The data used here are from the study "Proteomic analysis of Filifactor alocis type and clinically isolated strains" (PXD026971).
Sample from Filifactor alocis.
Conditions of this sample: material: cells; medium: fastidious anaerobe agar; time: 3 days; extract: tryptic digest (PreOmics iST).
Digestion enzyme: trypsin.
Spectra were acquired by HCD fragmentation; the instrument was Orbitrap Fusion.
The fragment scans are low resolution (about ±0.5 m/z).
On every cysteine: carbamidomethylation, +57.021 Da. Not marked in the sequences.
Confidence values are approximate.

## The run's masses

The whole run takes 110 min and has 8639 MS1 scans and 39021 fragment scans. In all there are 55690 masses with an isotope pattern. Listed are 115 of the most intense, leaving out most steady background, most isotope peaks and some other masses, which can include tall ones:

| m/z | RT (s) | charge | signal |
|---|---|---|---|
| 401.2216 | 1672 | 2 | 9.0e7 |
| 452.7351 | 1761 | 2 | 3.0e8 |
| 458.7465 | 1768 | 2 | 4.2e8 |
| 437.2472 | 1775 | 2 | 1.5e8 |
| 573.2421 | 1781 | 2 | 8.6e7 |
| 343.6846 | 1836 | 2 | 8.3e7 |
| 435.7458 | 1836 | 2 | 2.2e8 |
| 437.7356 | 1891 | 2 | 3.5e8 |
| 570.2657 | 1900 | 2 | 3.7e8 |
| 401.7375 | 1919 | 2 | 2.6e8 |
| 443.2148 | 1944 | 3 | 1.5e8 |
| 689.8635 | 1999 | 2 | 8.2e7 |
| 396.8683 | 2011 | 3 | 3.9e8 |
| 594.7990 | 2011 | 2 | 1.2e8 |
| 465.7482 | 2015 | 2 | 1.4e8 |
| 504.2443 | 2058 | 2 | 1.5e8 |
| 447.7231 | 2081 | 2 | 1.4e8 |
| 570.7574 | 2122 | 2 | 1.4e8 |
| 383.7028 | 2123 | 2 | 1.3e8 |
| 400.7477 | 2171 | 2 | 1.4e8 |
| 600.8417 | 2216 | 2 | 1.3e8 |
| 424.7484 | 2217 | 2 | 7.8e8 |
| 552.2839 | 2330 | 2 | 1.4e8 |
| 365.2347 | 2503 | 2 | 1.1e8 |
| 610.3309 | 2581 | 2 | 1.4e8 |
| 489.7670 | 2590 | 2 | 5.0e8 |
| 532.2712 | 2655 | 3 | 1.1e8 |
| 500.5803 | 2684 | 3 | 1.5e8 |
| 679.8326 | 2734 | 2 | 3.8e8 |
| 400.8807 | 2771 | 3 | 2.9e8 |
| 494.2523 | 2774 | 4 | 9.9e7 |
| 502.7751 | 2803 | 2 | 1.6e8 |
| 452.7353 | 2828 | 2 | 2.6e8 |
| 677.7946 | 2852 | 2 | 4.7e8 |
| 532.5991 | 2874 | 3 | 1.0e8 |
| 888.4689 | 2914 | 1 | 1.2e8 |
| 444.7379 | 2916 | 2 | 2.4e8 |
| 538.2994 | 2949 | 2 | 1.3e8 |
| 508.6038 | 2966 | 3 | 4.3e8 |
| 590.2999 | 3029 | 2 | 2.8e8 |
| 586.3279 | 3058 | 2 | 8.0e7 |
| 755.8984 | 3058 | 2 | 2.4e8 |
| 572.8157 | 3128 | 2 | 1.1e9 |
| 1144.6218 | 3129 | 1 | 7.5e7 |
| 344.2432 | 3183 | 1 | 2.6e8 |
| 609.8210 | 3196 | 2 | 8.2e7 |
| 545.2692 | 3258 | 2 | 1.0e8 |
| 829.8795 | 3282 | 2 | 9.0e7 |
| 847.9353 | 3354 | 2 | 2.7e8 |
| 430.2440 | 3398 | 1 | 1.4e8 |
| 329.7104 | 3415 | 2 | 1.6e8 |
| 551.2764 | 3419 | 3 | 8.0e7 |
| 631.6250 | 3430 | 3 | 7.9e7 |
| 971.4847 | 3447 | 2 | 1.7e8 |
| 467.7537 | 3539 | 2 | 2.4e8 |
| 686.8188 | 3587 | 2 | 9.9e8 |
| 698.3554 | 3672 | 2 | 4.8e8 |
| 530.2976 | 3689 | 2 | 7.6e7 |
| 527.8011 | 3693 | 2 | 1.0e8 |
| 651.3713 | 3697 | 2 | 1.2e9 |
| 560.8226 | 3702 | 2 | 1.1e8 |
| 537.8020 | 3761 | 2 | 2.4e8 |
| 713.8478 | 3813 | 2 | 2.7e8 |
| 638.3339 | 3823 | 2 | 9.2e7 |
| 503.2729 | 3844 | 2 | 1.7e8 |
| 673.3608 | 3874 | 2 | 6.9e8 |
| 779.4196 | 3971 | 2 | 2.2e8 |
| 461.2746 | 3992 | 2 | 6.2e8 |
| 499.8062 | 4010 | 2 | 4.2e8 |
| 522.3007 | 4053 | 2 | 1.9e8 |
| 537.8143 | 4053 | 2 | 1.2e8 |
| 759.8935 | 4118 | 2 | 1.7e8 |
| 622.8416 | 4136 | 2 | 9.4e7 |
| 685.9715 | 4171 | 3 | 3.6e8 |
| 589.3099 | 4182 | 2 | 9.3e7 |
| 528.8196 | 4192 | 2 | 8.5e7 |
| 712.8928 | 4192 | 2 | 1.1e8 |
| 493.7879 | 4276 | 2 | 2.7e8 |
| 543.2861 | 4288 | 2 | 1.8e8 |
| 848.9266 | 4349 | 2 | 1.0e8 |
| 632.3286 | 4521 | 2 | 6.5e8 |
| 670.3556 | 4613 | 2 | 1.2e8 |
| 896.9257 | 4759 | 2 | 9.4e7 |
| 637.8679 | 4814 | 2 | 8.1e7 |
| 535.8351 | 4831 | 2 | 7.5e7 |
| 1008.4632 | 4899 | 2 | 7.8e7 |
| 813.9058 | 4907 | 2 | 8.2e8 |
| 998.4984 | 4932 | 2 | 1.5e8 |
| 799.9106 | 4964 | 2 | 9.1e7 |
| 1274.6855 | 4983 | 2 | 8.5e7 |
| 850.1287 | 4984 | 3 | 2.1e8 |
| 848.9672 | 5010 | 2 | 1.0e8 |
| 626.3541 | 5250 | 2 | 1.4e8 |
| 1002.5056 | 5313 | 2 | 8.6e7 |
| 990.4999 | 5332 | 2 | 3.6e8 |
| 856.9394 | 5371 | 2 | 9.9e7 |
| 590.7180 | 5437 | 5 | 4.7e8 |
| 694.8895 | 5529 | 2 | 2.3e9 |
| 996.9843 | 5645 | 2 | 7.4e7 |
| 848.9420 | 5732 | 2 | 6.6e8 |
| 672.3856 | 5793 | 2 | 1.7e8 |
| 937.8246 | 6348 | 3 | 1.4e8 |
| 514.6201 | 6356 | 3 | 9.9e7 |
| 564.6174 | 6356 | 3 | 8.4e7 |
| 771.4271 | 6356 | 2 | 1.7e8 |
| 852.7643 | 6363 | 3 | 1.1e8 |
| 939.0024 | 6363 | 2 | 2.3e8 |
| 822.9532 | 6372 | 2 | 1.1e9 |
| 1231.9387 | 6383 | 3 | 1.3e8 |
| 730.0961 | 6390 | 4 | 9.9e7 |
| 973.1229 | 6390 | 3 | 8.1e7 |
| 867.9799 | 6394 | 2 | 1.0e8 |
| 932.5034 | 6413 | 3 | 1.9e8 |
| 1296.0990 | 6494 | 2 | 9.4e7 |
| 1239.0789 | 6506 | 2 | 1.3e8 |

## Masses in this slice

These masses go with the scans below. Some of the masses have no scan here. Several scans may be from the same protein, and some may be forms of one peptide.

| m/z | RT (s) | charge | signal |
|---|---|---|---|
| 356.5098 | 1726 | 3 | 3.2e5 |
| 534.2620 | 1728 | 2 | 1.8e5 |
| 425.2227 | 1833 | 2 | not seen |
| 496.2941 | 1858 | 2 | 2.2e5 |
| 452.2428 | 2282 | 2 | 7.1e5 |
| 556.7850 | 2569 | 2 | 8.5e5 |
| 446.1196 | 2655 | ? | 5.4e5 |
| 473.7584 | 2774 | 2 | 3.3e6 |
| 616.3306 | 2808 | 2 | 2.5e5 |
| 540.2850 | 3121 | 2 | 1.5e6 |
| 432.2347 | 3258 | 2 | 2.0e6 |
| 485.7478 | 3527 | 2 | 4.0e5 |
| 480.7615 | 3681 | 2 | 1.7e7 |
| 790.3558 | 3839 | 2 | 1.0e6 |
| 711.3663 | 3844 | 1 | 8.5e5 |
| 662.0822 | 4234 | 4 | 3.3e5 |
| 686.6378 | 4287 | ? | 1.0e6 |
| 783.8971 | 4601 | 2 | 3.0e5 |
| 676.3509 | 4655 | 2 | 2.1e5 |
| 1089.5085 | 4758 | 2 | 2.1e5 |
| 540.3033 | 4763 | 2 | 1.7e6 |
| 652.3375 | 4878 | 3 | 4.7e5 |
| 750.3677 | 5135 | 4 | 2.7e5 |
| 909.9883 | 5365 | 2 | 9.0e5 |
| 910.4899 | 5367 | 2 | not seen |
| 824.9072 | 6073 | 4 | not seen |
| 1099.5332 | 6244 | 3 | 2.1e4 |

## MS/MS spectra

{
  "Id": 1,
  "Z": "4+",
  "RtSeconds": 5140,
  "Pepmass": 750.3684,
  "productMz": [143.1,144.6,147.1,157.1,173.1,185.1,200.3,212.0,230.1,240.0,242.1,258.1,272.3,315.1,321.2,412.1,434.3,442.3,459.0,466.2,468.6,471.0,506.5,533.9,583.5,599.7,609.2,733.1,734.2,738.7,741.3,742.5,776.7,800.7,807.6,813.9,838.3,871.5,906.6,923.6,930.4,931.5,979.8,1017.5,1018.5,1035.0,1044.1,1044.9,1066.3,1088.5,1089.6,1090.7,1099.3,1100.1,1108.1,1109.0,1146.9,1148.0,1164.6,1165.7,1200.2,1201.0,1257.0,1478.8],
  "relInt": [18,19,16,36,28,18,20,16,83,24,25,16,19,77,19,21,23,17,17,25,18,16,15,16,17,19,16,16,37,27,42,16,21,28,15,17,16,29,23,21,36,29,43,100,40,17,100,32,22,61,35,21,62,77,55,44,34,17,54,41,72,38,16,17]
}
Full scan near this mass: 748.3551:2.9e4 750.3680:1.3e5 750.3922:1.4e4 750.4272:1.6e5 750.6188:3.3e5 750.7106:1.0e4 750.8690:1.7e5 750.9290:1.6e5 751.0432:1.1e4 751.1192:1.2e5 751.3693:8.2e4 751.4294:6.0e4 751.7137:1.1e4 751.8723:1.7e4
Call: DGGIGSIALQEETIHAMEESPVYHISSK
Probability correct: 99%
Lower-ranked matches: -
Protein: Uncharacterized protein (HMPREF0389_01075, D6GQU9)
Peak annotations: y1 at 147.1; b2 at 173.1; b3-H2O at 212.0; b3 at 230.1; y3 at 321.2; y4 at 434.3; y6 at 734.2; y20 3+ at 776.7; y21 3+ at 800.7; y22 3+ at 838.3; y8 at 930.4; y17 2+ at 979.8; y9 at 1017.5; y9 isotope at 1018.5; b20 2+ or y18-H2O 2+ at 1035.0; y18 2+ at 1044.1; y19 2+ at 1108.1; y20 2+ at 1164.6; y21 2+ at 1200.2; y22 2+ at 1257.0

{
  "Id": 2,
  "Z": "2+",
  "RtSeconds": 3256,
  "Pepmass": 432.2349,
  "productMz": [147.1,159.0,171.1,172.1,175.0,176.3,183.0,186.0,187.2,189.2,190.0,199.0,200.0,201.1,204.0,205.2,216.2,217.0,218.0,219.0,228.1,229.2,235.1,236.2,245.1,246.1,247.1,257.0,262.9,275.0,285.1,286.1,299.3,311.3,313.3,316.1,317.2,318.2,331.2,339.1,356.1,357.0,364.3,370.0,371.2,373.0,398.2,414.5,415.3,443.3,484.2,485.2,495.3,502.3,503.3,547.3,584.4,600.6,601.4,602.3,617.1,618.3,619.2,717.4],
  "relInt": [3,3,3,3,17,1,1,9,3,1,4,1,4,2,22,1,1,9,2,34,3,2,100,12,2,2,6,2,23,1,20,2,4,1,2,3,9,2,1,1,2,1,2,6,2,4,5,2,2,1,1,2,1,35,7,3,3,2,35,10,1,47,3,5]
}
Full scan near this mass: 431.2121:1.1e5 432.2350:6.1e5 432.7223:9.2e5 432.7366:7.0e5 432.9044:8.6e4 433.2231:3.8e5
Call: DFVANIGK
Probability correct: 99%
Lower-ranked matches: -
Protein: Aminotransferase (HMPREF0389_00952, D6GQH7)
Peak annotations: y1 at 147.1; y2-H2O at 186.0; y2 at 204.0; a2 at 235.1; b2 at 262.9; y3 at 317.2; y5 at 502.3; y5 isotope at 503.3; b5 at 547.3; y6 at 601.4; y6 isotope at 602.3; b7 at 717.4

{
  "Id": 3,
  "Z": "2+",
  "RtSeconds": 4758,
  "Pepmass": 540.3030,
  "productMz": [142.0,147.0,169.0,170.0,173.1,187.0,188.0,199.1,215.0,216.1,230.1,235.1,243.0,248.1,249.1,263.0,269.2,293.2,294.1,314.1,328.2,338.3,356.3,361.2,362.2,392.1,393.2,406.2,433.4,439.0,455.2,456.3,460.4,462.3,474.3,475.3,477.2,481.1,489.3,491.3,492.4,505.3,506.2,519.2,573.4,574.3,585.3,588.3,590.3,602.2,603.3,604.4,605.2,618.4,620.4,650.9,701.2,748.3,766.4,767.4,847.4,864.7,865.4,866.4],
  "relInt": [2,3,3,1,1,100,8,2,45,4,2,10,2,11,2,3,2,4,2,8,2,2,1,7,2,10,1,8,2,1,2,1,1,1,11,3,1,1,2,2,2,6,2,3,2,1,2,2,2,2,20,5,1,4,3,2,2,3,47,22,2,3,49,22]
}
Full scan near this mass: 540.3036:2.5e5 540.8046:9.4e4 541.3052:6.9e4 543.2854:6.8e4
Call: DVVYELLTK
Probability correct: 99%
Lower-ranked matches: -
Protein: Aminotransferase (HMPREF0389_00952, D6GQH7)
Peak annotations: y1 at 147.0; a2 at 187.0; b2 at 215.0; y2 at 248.1; y5-H2O 2+ at 293.2; b3 at 314.1; y3 at 361.2; y3 isotope at 362.2; y7 2+ at 433.4; y4 at 474.3; y4 isotope at 475.3; y5 at 603.3; y5 isotope at 604.4; y6-H2O at 748.3; y6 at 766.4; y6 isotope at 767.4; y7 at 865.4; y7 isotope at 866.4

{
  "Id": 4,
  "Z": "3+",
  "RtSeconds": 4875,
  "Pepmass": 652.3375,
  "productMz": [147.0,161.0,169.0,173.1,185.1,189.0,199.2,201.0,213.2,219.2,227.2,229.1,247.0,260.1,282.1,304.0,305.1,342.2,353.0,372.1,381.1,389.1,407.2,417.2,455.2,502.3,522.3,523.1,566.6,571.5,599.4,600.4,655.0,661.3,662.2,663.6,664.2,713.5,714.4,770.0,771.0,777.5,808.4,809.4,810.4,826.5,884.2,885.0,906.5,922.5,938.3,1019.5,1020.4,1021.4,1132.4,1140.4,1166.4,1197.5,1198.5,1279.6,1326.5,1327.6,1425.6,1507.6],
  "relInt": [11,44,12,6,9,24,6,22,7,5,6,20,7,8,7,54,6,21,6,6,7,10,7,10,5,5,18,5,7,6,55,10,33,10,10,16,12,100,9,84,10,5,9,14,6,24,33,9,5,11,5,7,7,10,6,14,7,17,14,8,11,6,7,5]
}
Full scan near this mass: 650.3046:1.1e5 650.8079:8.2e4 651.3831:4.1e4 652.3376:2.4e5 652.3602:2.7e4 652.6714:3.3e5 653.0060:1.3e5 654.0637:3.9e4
Call: GMDLIVEGPHEELQFIK
Probability correct: 99%
Lower-ranked matches: -
Protein: Uncharacterized protein (HMPREF0389_01075, D6GQU9)
Peak annotations: y1 at 147.0; a2 at 161.0; b2 at 189.0; y2 at 260.1; b3 at 304.0; y9 3+ at 381.1; y3 at 407.2; b4 at 417.2; y8 2+ at 522.3; y10 2+ at 599.4; y11 2+ at 663.6; y12 2+ at 713.5; y13 2+ at 770.0; y6 at 777.5; y14 2+ at 826.5; y15 2+ at 884.2; y7 at 906.5; y9 at 1140.4; y10 at 1197.5; y10 isotope at 1198.5; y11 at 1326.5; y11 isotope at 1327.6; y12 at 1425.6

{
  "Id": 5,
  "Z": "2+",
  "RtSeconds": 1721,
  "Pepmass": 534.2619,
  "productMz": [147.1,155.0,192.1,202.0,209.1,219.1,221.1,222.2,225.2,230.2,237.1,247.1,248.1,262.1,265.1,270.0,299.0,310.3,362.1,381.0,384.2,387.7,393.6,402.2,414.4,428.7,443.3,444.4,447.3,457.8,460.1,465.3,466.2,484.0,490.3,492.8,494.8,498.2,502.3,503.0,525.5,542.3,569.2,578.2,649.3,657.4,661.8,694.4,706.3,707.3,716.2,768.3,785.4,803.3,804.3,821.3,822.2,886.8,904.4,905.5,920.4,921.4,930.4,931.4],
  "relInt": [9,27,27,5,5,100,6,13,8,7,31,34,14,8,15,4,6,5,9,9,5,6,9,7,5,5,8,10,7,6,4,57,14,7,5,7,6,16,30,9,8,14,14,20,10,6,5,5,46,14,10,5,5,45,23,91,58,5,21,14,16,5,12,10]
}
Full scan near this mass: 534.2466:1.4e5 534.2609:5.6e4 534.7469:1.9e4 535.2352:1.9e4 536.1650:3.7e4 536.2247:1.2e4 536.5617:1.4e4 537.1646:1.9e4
Call: YTSFAHVDK
Probability correct: 99%
Lower-ranked matches: -
Protein: Aminotransferase (HMPREF0389_00952, D6GQH7)
Peak annotations: y1 at 147.1; a2 at 237.1; b2-H2O at 247.1; y2 at 262.1; b2 at 265.1; y7 2+ at 402.2; y4 at 498.2; y5 at 569.2; y6 at 716.2; y7-H2O at 785.4; y7 at 803.3; y7 isotope at 804.3; y8 at 904.4; y8 isotope at 905.5; b8 at 921.4

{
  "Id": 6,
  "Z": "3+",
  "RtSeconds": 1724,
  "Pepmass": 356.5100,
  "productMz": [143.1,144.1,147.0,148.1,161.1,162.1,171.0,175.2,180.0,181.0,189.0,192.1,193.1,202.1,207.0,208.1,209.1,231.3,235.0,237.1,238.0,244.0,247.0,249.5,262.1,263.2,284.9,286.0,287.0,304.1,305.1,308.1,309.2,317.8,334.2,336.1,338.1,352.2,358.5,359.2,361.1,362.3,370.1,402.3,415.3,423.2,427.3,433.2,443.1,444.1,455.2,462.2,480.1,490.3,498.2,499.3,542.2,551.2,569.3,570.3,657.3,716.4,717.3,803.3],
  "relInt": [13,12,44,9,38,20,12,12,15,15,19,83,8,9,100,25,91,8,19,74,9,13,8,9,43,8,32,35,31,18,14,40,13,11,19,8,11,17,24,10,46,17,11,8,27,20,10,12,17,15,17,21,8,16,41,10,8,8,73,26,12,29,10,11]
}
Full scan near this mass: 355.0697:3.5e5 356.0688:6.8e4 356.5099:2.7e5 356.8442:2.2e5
Same neutral mass as scan 5, at another charge and at about the same time. The peaks in common include that scan's y1, y2, y4, y5, y6 and y7 2+.
Call: YTSFAHVDK
Probability correct: 99%
Lower-ranked matches: -
Protein: Aminotransferase (HMPREF0389_00952, D6GQH7)
Peak annotations: y1 at 147.0; a2 at 237.1; b2-H2O at 247.0; y4 2+ at 249.5; y2 at 262.1; b5 2+ at 286.0; b3 at 352.2; y6 2+ at 359.2; y3 at 361.1; y7 2+ at 402.3; y4 at 498.2; y5 at 569.3; y6 at 716.4; y6 isotope at 717.3

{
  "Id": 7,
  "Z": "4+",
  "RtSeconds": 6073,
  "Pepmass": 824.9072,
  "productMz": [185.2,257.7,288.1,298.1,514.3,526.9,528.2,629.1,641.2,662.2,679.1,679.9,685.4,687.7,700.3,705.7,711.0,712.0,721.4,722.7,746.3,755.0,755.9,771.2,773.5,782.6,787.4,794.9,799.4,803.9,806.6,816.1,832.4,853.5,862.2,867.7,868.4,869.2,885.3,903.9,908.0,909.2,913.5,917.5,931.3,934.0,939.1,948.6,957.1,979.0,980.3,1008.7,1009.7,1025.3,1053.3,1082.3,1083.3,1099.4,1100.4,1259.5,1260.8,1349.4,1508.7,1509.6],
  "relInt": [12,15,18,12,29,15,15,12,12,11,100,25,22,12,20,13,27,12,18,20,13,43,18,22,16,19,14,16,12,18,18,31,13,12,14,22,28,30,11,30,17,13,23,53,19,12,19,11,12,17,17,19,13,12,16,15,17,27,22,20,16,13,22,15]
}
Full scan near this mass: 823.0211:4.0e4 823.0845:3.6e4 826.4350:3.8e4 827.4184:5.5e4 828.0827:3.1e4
Call: TPVGFFEAIRDFQPEVLSYGENNGNPELR picked at isotope +1
Probability correct: 90%
Lower-ranked matches: -
Protein: Aminotransferase (HMPREF0389_00952, D6GQH7)
Peak annotations: y4 2+ at 257.7; y2 at 288.1; b3 at 298.1; y4 at 514.3; y6 at 685.4; b13 2+ at 755.0; y7 at 799.4; y21 3+ at 816.1; y8 at 913.5; b16 2+ at 917.5; b18-H2O 2+ at 1008.7; y10 at 1099.4; y10 isotope at 1100.4; y22 2+ at 1259.5; b13 at 1508.7; b13 isotope at 1509.6

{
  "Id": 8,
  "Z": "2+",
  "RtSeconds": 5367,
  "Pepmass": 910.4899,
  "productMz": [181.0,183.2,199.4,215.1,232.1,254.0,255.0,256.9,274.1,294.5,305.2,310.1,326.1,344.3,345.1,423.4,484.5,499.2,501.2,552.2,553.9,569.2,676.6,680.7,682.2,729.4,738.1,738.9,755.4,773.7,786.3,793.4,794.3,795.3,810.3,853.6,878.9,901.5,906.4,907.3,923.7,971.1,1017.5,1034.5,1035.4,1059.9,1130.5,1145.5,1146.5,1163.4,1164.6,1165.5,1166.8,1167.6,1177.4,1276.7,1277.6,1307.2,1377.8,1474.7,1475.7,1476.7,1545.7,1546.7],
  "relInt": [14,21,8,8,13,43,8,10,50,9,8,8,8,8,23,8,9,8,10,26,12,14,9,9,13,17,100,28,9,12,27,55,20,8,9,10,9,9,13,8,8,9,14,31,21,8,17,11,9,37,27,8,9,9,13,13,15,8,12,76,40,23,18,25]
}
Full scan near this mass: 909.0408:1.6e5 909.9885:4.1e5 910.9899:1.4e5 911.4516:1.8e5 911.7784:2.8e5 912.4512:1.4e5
Call: ICAPTLEQIGAIELYK picked at isotope +1
Probability correct: 99%
Lower-ranked matches: -
Protein: Aminotransferase (HMPREF0389_00952, D6GQH7)
Peak annotations: b2 at 274.1; y2 at 310.1; b3 at 345.1; y4 at 552.2; y13 2+ at 738.1; y7 at 793.4; y7 isotope at 794.3; y15 2+ at 853.6; y8 at 906.4; y8 isotope at 907.3; y9-NH3 at 1017.5; y9 at 1034.5; y9 isotope at 1035.4; y10 at 1163.4; y10 isotope at 1164.6; y11 at 1276.7; y12 at 1377.8; y13 at 1474.7; y13 isotope at 1475.7; y14 at 1545.7

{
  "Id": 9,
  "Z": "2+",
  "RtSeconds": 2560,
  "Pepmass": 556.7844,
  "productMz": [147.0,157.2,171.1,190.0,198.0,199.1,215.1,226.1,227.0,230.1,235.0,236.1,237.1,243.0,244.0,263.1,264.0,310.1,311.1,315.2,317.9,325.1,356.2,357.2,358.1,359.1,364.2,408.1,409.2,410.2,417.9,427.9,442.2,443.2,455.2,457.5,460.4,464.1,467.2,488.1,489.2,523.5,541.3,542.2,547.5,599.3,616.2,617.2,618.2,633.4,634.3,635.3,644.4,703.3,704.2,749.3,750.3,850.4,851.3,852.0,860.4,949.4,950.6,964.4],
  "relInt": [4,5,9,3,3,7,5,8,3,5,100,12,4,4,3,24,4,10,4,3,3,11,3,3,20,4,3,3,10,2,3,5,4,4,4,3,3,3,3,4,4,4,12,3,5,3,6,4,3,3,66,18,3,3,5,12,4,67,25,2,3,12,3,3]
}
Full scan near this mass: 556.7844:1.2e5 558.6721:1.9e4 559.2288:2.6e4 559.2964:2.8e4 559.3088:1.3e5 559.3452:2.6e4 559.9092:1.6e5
Call: YVTDPQVYK
Probability correct: 99%
Lower-ranked matches: -
Protein: Uncharacterized protein (HMPREF0389_01075, D6GQU9)
Peak annotations: y1 at 147.0; a2 at 235.0; b2 at 263.1; y2 at 310.1; b3 at 364.2; y3 at 409.2; y3 isotope at 410.2; y5 at 634.3; y5 isotope at 635.3; y6 at 749.3; y6 isotope at 750.3; y7 at 850.4; y7 isotope at 851.3; y8 at 949.4; y8 isotope at 950.6

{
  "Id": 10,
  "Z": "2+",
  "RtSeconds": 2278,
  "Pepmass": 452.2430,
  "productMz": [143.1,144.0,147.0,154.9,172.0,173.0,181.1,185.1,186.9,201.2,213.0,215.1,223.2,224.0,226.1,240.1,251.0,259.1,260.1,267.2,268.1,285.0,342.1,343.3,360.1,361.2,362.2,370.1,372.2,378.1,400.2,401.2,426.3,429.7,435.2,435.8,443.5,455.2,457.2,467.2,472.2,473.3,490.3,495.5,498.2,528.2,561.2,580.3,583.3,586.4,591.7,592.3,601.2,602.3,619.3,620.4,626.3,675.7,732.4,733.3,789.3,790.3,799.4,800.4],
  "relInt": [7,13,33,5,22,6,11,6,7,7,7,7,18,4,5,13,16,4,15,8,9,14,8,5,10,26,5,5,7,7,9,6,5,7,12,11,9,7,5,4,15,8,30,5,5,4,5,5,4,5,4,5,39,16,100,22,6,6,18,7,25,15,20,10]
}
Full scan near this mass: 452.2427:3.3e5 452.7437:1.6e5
Call: NGLEETLK
Probability correct: 99%
Lower-ranked matches: -
Protein: Uncharacterized protein (HMPREF0389_01075, D6GQU9)
Peak annotations: a2 at 144.0; y1 at 147.0; b2-NH3 at 154.9; b2 at 172.0; y2 at 260.1; b3-H2O at 267.2; b3-NH3 at 268.1; b3 at 285.0; y3 at 361.2; y3 isotope at 362.2; y4-H2O at 472.2; y4 at 490.3; y5-H2O at 601.2; y5 at 619.3; y5 isotope at 620.4; b6-H2O at 626.3; y6 at 732.4; y6 isotope at 733.3; y7 at 789.3; y7 isotope at 790.3

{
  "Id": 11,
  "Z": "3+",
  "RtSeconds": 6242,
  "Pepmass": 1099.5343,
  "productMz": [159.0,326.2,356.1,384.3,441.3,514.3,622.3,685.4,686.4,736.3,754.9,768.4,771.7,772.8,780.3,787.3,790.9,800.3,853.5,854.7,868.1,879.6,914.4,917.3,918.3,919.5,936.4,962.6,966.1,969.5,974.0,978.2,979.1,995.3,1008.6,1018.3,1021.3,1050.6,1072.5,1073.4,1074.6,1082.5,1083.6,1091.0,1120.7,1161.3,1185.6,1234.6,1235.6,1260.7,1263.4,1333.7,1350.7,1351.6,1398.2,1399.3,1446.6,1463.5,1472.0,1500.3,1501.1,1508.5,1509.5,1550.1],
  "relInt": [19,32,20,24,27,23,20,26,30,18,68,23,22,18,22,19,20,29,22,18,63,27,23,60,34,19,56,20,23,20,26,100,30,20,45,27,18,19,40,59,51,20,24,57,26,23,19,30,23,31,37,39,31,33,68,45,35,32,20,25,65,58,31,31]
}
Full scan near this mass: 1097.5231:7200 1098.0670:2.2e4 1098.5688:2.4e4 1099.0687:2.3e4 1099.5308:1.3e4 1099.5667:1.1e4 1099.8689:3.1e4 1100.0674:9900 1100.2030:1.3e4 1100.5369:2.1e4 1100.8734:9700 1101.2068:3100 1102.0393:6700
Call: TPVGFFEAIRDFQPEVLSYGENN(+0.98)GNPELR
Probability correct: 80%
Lower-ranked matches: TPVGFFEAIRDFQPEVLSYGENNGN(+0.98)PELR, 15%
The doubt is over which residue is modified.
Protein: Aminotransferase (HMPREF0389_00952, D6GQH7)
Peak annotations (top candidate): y4 at 514.3; y6 at 685.4; b13 2+ at 754.9; y7 at 800.3; b15 2+ at 868.1; y8 at 914.4; b16 2+ at 917.3; b9 at 962.6; b17 2+ at 974.0; y11 at 1263.4; y12 at 1350.7; y12 isotope at 1351.6; y24 2+ at 1398.2; y13 at 1463.5; y25 2+ at 1472.0; y26 2+ at 1500.3; b13 at 1508.5; b13 isotope at 1509.5; y27 2+ at 1550.1

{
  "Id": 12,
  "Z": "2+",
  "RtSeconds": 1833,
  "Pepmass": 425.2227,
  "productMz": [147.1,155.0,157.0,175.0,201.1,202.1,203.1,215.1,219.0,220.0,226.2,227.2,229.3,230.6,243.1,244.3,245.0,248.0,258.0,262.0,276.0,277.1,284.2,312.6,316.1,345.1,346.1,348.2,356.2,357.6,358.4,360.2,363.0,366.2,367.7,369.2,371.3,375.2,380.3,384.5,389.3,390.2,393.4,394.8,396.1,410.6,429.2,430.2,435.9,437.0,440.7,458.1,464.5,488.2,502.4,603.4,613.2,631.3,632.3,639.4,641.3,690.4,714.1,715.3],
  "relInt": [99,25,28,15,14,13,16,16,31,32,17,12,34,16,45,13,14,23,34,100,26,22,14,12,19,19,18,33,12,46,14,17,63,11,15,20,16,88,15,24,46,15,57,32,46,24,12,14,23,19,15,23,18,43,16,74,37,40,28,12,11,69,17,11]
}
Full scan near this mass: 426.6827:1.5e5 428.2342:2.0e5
Call: AM(+15.99)ELLEK
Probability correct: 80%
Lower-ranked matches: -
Protein: Aminotransferase (HMPREF0389_00952, D6GQH7), if the peptide is right
Peak annotations: y1 at 147.1; b2-H2O at 201.1; b2 at 219.0; y2 at 276.0; b3 at 348.2; y3 at 389.3; y3 isotope at 390.2; y4 at 502.4; y5 at 631.3

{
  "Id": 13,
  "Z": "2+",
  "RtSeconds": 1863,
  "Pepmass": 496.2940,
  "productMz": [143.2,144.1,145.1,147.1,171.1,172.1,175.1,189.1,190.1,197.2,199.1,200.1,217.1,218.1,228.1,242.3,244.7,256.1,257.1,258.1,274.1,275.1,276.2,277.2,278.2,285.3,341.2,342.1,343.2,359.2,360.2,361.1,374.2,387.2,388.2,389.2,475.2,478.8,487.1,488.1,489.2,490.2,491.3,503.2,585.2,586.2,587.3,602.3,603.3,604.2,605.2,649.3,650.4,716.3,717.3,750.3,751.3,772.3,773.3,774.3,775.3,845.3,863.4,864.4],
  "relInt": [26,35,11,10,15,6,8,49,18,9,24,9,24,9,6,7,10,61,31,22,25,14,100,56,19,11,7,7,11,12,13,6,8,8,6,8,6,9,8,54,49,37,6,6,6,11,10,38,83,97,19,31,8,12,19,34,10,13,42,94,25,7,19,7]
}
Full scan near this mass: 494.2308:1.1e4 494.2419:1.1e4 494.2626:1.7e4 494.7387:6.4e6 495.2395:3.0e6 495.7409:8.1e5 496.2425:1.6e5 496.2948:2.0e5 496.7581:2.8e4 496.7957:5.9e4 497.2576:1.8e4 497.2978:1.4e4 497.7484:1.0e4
Call: KLTPYIEK
Probability correct: 98%
Lower-ranked matches: -
Protein: Aminotransferase (HMPREF0389_00952, D6GQH7)
Peak annotations: y1 at 147.1; b2 at 242.3; y2 at 276.2; b3 at 343.2; y3 at 389.2; prec-H2O 2+ at 487.1; b5-H2O at 585.2; b5-NH3 at 586.2; b5 at 603.3; y5 at 649.3; y5 isotope at 650.4; b6 at 716.3; y6 at 750.3; y6 isotope at 751.3; y7 at 863.4; y7 isotope at 864.4

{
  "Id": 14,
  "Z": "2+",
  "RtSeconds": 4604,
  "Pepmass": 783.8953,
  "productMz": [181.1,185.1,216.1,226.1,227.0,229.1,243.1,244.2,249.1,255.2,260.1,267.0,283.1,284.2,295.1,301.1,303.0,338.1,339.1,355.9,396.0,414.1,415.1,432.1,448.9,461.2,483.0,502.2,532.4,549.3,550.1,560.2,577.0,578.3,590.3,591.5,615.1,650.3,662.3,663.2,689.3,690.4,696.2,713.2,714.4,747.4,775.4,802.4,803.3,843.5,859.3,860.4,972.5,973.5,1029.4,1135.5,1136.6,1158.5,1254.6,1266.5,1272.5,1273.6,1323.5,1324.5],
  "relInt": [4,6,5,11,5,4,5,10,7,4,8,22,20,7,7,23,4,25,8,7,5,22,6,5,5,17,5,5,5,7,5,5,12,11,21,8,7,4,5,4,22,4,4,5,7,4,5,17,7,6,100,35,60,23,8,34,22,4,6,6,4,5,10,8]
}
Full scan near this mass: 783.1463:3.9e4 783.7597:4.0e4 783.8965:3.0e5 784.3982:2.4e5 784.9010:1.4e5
Call: ENGMYIGLVESNIK
Probability correct: 99%
Lower-ranked matches: -
Protein: Uncharacterized protein (HMPREF0389_01075, D6GQU9)
Peak annotations: a2 at 216.1; b2-H2O at 226.1; y2-NH3 at 243.1; b2 at 244.2; y2 at 260.1; b3-H2O at 283.1; b3 at 301.1; b4-H2O at 414.1; b4 at 432.1; y4 at 461.2; b5-H2O at 577.0; y5 at 590.3; y12 2+ at 662.3; y6 at 689.3; y6 isotope at 690.4; b7-H2O at 747.4; y7 at 802.4; y7 isotope at 803.3; y8 at 859.3; y8 isotope at 860.4; y9 at 972.5; y9 isotope at 973.5; y10 at 1135.5; y10 isotope at 1136.6; y12 at 1323.5; y12 isotope at 1324.5

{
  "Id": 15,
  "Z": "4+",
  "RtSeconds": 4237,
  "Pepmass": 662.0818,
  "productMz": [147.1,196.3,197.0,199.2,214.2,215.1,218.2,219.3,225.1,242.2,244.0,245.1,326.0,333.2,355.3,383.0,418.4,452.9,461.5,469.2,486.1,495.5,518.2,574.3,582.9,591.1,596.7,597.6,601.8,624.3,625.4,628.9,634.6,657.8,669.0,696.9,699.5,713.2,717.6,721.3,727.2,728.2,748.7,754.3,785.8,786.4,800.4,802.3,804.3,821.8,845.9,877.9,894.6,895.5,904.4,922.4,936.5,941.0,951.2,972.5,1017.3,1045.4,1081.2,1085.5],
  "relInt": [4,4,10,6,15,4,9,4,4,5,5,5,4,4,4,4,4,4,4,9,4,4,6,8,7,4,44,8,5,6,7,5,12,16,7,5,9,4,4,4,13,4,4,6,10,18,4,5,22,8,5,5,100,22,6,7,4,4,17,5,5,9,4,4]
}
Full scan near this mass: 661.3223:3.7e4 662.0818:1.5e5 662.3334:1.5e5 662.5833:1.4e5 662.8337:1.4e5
Call: QIEDAGMIPALRPIYSHEYQDAK
Probability correct: 99%
Lower-ranked matches: -
Protein: Uncharacterized protein (HMPREF0389_01075, D6GQU9)
Peak annotations: y1 at 147.1; a2 at 214.2; y2 at 218.2; b2 at 242.2; y3 at 333.2; b4-NH3 at 469.2; b4 at 486.1; y15 3+ at 596.7; y5 at 624.3; y16 3+ at 634.6; prec-H2O 4+ at 657.8; b7-H2O at 727.2; y15 2+ at 894.6; y16 2+ at 951.2; y18 2+ at 1045.4

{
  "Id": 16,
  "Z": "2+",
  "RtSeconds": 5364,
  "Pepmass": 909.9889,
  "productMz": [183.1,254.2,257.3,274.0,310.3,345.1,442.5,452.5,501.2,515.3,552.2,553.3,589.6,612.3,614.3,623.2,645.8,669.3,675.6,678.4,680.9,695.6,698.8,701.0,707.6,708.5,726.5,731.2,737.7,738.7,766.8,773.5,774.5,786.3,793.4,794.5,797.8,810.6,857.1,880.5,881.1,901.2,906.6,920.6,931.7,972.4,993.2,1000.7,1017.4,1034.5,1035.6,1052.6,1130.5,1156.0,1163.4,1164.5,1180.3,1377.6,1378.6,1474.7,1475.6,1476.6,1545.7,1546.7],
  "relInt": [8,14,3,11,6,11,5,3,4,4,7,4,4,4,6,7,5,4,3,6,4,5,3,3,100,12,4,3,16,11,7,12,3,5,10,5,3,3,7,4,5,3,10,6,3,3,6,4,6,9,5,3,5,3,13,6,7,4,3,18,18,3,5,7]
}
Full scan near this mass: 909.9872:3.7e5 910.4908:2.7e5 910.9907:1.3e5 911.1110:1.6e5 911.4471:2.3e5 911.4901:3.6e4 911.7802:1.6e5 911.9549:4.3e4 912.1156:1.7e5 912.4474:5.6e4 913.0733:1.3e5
Call: ICAPTLEQIGAIELYK
Probability correct: 99%
Lower-ranked matches: -
Protein: Aminotransferase (HMPREF0389_00952, D6GQH7)
Peak annotations: b2 at 274.0; b3 at 345.1; a5 at 515.3; y4 at 552.2; y13 2+ at 737.7; y14 2+ at 773.5; y7 at 793.4; y7 isotope at 794.5; y8 at 906.6; y9-NH3 at 1017.4; y9 at 1034.5; y9 isotope at 1035.6; y10 at 1163.4; y10 isotope at 1164.5; y12 at 1377.6; y13 at 1474.7; y13 isotope at 1475.6; y14 at 1545.7

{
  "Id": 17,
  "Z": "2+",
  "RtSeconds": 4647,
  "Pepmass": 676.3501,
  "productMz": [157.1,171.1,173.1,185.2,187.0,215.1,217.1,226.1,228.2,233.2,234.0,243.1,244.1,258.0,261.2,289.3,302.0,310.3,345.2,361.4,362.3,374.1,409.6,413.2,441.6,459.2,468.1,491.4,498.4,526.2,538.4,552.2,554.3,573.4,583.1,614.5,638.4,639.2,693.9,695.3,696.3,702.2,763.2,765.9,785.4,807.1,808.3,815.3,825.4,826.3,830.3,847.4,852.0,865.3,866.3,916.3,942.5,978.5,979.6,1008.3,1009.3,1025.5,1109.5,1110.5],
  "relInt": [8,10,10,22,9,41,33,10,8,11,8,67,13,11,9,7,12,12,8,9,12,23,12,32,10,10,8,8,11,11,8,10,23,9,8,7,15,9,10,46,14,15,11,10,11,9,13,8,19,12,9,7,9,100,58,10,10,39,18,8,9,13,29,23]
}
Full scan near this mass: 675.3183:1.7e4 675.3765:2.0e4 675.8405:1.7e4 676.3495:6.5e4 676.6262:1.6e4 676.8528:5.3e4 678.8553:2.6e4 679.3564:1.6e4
Call: LEMIGLGFSEQK
Probability correct: 98%
Lower-ranked matches: -
Protein: Uncharacterized protein (HMPREF0389_01075, D6GQU9)
Peak annotations: a2 at 215.1; b2 at 243.1; b3 at 374.1; a4 at 459.2; b5-H2O at 526.2; y6 at 695.3; y7 at 808.3; y8-H2O at 847.4; y8 at 865.3; y8 isotope at 866.3; y9 at 978.5; y9 isotope at 979.6; y10 at 1109.5; y10 isotope at 1110.5

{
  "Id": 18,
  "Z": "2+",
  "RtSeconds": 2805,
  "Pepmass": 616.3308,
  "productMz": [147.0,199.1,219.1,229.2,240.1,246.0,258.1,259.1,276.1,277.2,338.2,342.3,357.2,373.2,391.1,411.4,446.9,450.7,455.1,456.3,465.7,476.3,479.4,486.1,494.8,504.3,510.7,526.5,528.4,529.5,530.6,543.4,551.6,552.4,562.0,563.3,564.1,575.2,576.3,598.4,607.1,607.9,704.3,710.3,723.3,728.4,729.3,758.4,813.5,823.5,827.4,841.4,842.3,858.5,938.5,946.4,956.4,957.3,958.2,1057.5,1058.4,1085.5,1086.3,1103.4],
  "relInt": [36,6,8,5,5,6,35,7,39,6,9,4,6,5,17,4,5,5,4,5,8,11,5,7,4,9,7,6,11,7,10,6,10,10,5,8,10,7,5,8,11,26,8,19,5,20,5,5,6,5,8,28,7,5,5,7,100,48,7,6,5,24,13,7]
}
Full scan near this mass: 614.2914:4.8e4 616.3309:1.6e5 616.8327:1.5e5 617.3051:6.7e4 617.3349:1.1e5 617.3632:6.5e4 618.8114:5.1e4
Call: ERIESLIDEK
Probability correct: 99%
Lower-ranked matches: -
Protein: Aminotransferase (HMPREF0389_00952, D6GQH7)
Peak annotations: y1 at 147.0; a2 at 258.1; y2 at 276.1; y3-H2O at 373.2; y3 at 391.1; y4-H2O at 486.1; y4 at 504.3; b4 at 528.4; y9 2+ at 551.6; b5-NH3 at 598.4; prec-H2O 2+ at 607.1; y6 at 704.3; b6-H2O at 710.3; b6 at 728.4; b6 isotope at 729.3; b7-H2O at 823.5; b7 at 841.4; b7 isotope at 842.3; b8-H2O at 938.5; y8 at 946.4; b8 at 956.4; b8 isotope at 957.3; a9 at 1057.5; b9 at 1085.5; b9 isotope at 1086.3

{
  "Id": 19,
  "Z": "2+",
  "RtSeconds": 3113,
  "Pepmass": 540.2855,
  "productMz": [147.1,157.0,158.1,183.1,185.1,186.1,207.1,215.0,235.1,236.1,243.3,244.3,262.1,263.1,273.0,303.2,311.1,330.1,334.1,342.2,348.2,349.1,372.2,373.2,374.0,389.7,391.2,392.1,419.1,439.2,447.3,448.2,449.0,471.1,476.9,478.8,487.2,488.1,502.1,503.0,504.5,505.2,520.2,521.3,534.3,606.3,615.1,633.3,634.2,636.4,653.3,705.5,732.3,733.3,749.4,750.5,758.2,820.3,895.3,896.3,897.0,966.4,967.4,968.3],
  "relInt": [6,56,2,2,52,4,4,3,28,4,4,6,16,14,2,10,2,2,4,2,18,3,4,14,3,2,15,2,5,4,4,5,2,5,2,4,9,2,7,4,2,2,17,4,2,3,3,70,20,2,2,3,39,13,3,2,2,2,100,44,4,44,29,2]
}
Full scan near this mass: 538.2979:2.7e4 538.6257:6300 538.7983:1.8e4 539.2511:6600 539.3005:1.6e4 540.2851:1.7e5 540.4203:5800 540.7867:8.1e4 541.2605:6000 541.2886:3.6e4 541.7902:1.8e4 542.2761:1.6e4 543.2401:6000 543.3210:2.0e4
Call: IAYVLEEDK
Probability correct: 99%
Lower-ranked matches: -
Protein: Aminotransferase (HMPREF0389_00952, D6GQH7)
Peak annotations: y1 at 147.1; a2 at 157.0; b2 at 185.1; y2 at 262.1; b3-H2O at 330.1; b3 at 348.2; y3-H2O at 373.2; y3 at 391.2; y3 isotope at 392.1; b4 at 447.3; y7 2+ at 448.2; y4-H2O at 502.1; y4 at 520.2; y4 isotope at 521.3; y5 at 633.3; y5 isotope at 634.2; y6 at 732.3; y6 isotope at 733.3; y7 at 895.3; y7 isotope at 896.3; y8 at 966.4; y8 isotope at 967.4

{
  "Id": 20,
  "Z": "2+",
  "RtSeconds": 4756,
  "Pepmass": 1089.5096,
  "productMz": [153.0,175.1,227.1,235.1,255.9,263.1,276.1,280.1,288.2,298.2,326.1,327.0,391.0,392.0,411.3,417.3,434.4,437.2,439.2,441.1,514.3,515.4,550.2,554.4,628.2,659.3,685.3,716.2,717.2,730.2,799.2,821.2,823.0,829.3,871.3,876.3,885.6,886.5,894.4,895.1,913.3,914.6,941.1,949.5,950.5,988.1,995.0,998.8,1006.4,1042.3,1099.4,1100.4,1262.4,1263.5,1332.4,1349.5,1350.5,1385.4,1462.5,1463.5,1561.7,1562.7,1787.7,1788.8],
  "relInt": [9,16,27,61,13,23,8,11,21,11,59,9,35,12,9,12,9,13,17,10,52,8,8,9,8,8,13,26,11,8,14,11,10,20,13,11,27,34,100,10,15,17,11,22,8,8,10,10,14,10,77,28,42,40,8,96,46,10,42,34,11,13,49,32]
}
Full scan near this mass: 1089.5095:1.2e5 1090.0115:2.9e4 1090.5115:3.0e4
Call: DFQPEVLSYGENNGNPELR
Probability correct: 99%
Lower-ranked matches: -
Protein: Aminotransferase (HMPREF0389_00952, D6GQH7)
Peak annotations: y1 at 175.1; a2 at 235.1; b2 at 263.1; y2 at 288.2; b3 at 391.0; b3 isotope at 392.0; y3 at 417.3; y4 at 514.3; y4 isotope at 515.4; y10 2+ at 550.2; y5 at 628.2; y6 at 685.3; b6 at 716.2; b6 isotope at 717.2; y7 at 799.2; b7 at 829.3; y16-H2O 2+ at 885.6; y16 2+ at 894.4; y8 at 913.3; y17-H2O 2+ at 949.5; y9 at 1042.3; y10 at 1099.4; y10 isotope at 1100.4; y11 at 1262.4; y11 isotope at 1263.5; y12-NH3 at 1332.4; y12 at 1349.5; y12 isotope at 1350.5; y13 at 1462.5; y13 isotope at 1463.5; y14 at 1561.7; y14 isotope at 1562.7; y16 at 1787.7; y16 isotope at 1788.8

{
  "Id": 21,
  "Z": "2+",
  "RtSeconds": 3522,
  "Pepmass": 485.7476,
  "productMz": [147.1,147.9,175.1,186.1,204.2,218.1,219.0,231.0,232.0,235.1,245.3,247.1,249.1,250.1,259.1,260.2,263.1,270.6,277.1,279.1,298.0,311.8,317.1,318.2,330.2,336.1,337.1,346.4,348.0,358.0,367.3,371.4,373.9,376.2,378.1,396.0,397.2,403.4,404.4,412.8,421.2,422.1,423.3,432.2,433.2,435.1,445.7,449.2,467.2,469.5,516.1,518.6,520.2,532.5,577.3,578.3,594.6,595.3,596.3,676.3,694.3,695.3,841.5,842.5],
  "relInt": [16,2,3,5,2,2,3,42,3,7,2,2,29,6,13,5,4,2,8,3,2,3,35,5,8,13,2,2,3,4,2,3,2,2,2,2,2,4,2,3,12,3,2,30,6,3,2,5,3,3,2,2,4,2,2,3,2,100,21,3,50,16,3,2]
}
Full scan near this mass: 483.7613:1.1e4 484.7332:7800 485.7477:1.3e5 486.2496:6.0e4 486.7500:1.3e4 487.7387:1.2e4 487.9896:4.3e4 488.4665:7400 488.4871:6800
Call: EFVYDGLK
Probability correct: 99%
Lower-ranked matches: -
Protein: Aminotransferase (HMPREF0389_00952, D6GQH7)
Peak annotations: y1 at 147.1; a2 at 249.1; b2-H2O at 259.1; y2 at 260.2; b2 at 277.1; y3 at 317.1; y7 2+ at 421.2; y4 at 432.2; y4 isotope at 433.2; y5-H2O at 577.3; y5-NH3 at 578.3; y5 at 595.3; y5 isotope at 596.3; y6-H2O at 676.3; y6 at 694.3; y6 isotope at 695.3; y7 at 841.5; y7 isotope at 842.5

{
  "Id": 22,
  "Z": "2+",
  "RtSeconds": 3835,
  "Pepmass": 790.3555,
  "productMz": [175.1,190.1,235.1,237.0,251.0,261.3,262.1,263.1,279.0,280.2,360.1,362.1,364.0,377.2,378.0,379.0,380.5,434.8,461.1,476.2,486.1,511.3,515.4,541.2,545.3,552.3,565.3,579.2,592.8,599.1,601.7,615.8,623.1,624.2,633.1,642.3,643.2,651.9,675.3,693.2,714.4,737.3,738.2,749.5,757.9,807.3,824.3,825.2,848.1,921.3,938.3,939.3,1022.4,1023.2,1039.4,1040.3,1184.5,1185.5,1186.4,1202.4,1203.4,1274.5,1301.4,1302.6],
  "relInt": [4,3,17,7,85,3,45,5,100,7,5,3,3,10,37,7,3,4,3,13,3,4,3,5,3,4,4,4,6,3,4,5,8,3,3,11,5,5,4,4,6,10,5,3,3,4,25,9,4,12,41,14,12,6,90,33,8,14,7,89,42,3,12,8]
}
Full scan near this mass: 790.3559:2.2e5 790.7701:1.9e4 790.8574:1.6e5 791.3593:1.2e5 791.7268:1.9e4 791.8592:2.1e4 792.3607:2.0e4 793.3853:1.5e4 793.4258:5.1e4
Call: DYVYTNSNFVDSR
Probability correct: 99%
Lower-ranked matches: -
Protein: Uncharacterized protein (HMPREF0389_01075, D6GQU9)
Peak annotations: y1 at 175.1; a2 at 251.0; y2 at 262.1; b2 at 279.0; y3 at 377.2; b3 at 378.0; b3 isotope at 379.0; y4 at 476.2; b4 at 541.2; y10 2+ at 601.7; y5 at 623.1; b5 at 642.3; b5 isotope at 643.2; y6 at 737.3; y7-NH3 at 807.3; y7 at 824.3; y8-NH3 at 921.3; y8 at 938.3; y9-NH3 at 1022.4; y9-NH3 isotope at 1023.2; y9 at 1039.4; y9 isotope at 1040.3; y10-H2O at 1184.5; b10-H2O or y10-NH3 at 1185.5; y10 at 1202.4; y11 or b11-NH3 at 1301.4

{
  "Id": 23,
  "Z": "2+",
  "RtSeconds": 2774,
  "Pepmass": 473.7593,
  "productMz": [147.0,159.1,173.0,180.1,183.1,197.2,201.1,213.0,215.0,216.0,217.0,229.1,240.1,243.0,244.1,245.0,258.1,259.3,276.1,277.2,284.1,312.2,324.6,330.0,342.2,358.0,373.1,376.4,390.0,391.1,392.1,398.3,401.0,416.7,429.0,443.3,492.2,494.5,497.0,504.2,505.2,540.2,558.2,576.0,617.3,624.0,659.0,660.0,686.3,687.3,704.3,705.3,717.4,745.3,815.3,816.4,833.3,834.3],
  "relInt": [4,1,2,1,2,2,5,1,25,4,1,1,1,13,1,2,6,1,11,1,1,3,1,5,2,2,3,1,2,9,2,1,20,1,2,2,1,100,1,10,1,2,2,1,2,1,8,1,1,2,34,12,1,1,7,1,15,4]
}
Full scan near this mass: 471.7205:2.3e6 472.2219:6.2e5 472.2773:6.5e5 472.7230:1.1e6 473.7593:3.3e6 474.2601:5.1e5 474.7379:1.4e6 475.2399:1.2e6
Compared with scan 18, this peptide measures about 285.14 Da lighter. Recurring here: that scan's y1, y2, y3, y4 and y6. Moved by the same mass: scan 18's b4 to 243.0 (b2 here).
Call: IESLIDEK
Probability correct: 99%
Lower-ranked matches: -
Protein: Aminotransferase (HMPREF0389_00952, D6GQH7)
Peak annotations: y1 at 147.0; a2 at 215.0; b2 at 243.0; y2-H2O at 258.1; y2 at 276.1; b3-H2O at 312.2; b3 at 330.0; y3-H2O at 373.1; y3 at 391.1; y3 isotope at 392.1; y4 at 504.2; y4 isotope at 505.2; y5 at 617.3; y6 at 704.3; y6 isotope at 705.3; y7-H2O at 815.3; y7-H2O isotope at 816.4; y7 at 833.3; y7 isotope at 834.3

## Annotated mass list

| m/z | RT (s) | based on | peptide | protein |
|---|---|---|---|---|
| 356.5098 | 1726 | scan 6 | YTSFAHVDK | Aminotransferase (D6GQH7) |
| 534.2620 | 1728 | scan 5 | YTSFAHVDK | Aminotransferase (D6GQH7) |
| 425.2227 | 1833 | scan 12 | AM(+15.99)ELLEK (uncertain) | Aminotransferase (D6GQH7), if the peptide is right |
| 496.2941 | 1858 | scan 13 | KLTPYIEK | Aminotransferase (D6GQH7) |
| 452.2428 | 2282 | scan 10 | NGLEETLK | Uncharacterized protein (D6GQU9) |
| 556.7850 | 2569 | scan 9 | YVTDPQVYK | Uncharacterized protein (D6GQU9) |
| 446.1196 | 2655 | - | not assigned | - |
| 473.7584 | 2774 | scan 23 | IESLIDEK | Aminotransferase (D6GQH7) |
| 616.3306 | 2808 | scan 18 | ERIESLIDEK | Aminotransferase (D6GQH7) |
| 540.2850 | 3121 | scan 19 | IAYVLEEDK | Aminotransferase (D6GQH7) |
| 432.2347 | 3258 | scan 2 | DFVANIGK | Aminotransferase (D6GQH7) |
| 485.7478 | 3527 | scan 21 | EFVYDGLK | Aminotransferase (D6GQH7) |
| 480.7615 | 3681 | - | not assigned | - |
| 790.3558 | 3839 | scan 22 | DYVYTNSNFVDSR | Uncharacterized protein (D6GQU9) |
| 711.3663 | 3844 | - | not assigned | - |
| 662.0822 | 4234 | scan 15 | QIEDAGMIPALRPIYSHEYQDAK | Uncharacterized protein (D6GQU9) |
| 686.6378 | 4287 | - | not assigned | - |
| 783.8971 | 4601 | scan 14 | ENGMYIGLVESNIK | Uncharacterized protein (D6GQU9) |
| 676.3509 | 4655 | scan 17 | LEMIGLGFSEQK | Uncharacterized protein (D6GQU9) |
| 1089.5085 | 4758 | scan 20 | DFQPEVLSYGENNGNPELR | Aminotransferase (D6GQH7) |
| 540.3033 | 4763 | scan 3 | DVVYELLTK | Aminotransferase (D6GQH7) |
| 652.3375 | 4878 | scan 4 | GMDLIVEGPHEELQFIK | Uncharacterized protein (D6GQU9) |
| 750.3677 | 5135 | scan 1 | DGGIGSIALQEETIHAMEESPVYHISSK | Uncharacterized protein (D6GQU9) |
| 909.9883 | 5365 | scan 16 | ICAPTLEQIGAIELYK | Aminotransferase (D6GQH7) |
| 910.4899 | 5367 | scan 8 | ICAPTLEQIGAIELYK picked at isotope +1 | Aminotransferase (D6GQH7) |
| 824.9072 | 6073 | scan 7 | TPVGFFEAIRDFQPEVLSYGENNGNPELR picked at isotope +1 | Aminotransferase (D6GQH7) |
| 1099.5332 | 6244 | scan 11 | TPVGFFEAIRDFQPEVLSYGENN(+0.98)GNPELR (site uncertain) | Aminotransferase (D6GQH7) |

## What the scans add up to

- Scans 1, 4, 9, 10, 14, 15, 17 and 22: 8 peptides of Uncharacterized protein (HMPREF0389_01075, D6GQU9). These scans cover residues 64-91, 94-118, 139-151, 166-177, 180-202, 248-261 and 336-344 of its 698 residues.
- Scans 2, 3, 5, 6, 7, 8, 11, 13, 16, 18, 19, 20, 21 and 23: 11 peptides of Aminotransferase (HMPREF0389_00952, D6GQH7). These scans cover residues 19-26, 46-74, 155-164, 208-224, 255-262, 268-283, 301-309 and 372-380 of its 398 residues. Scan 12 may belong here too.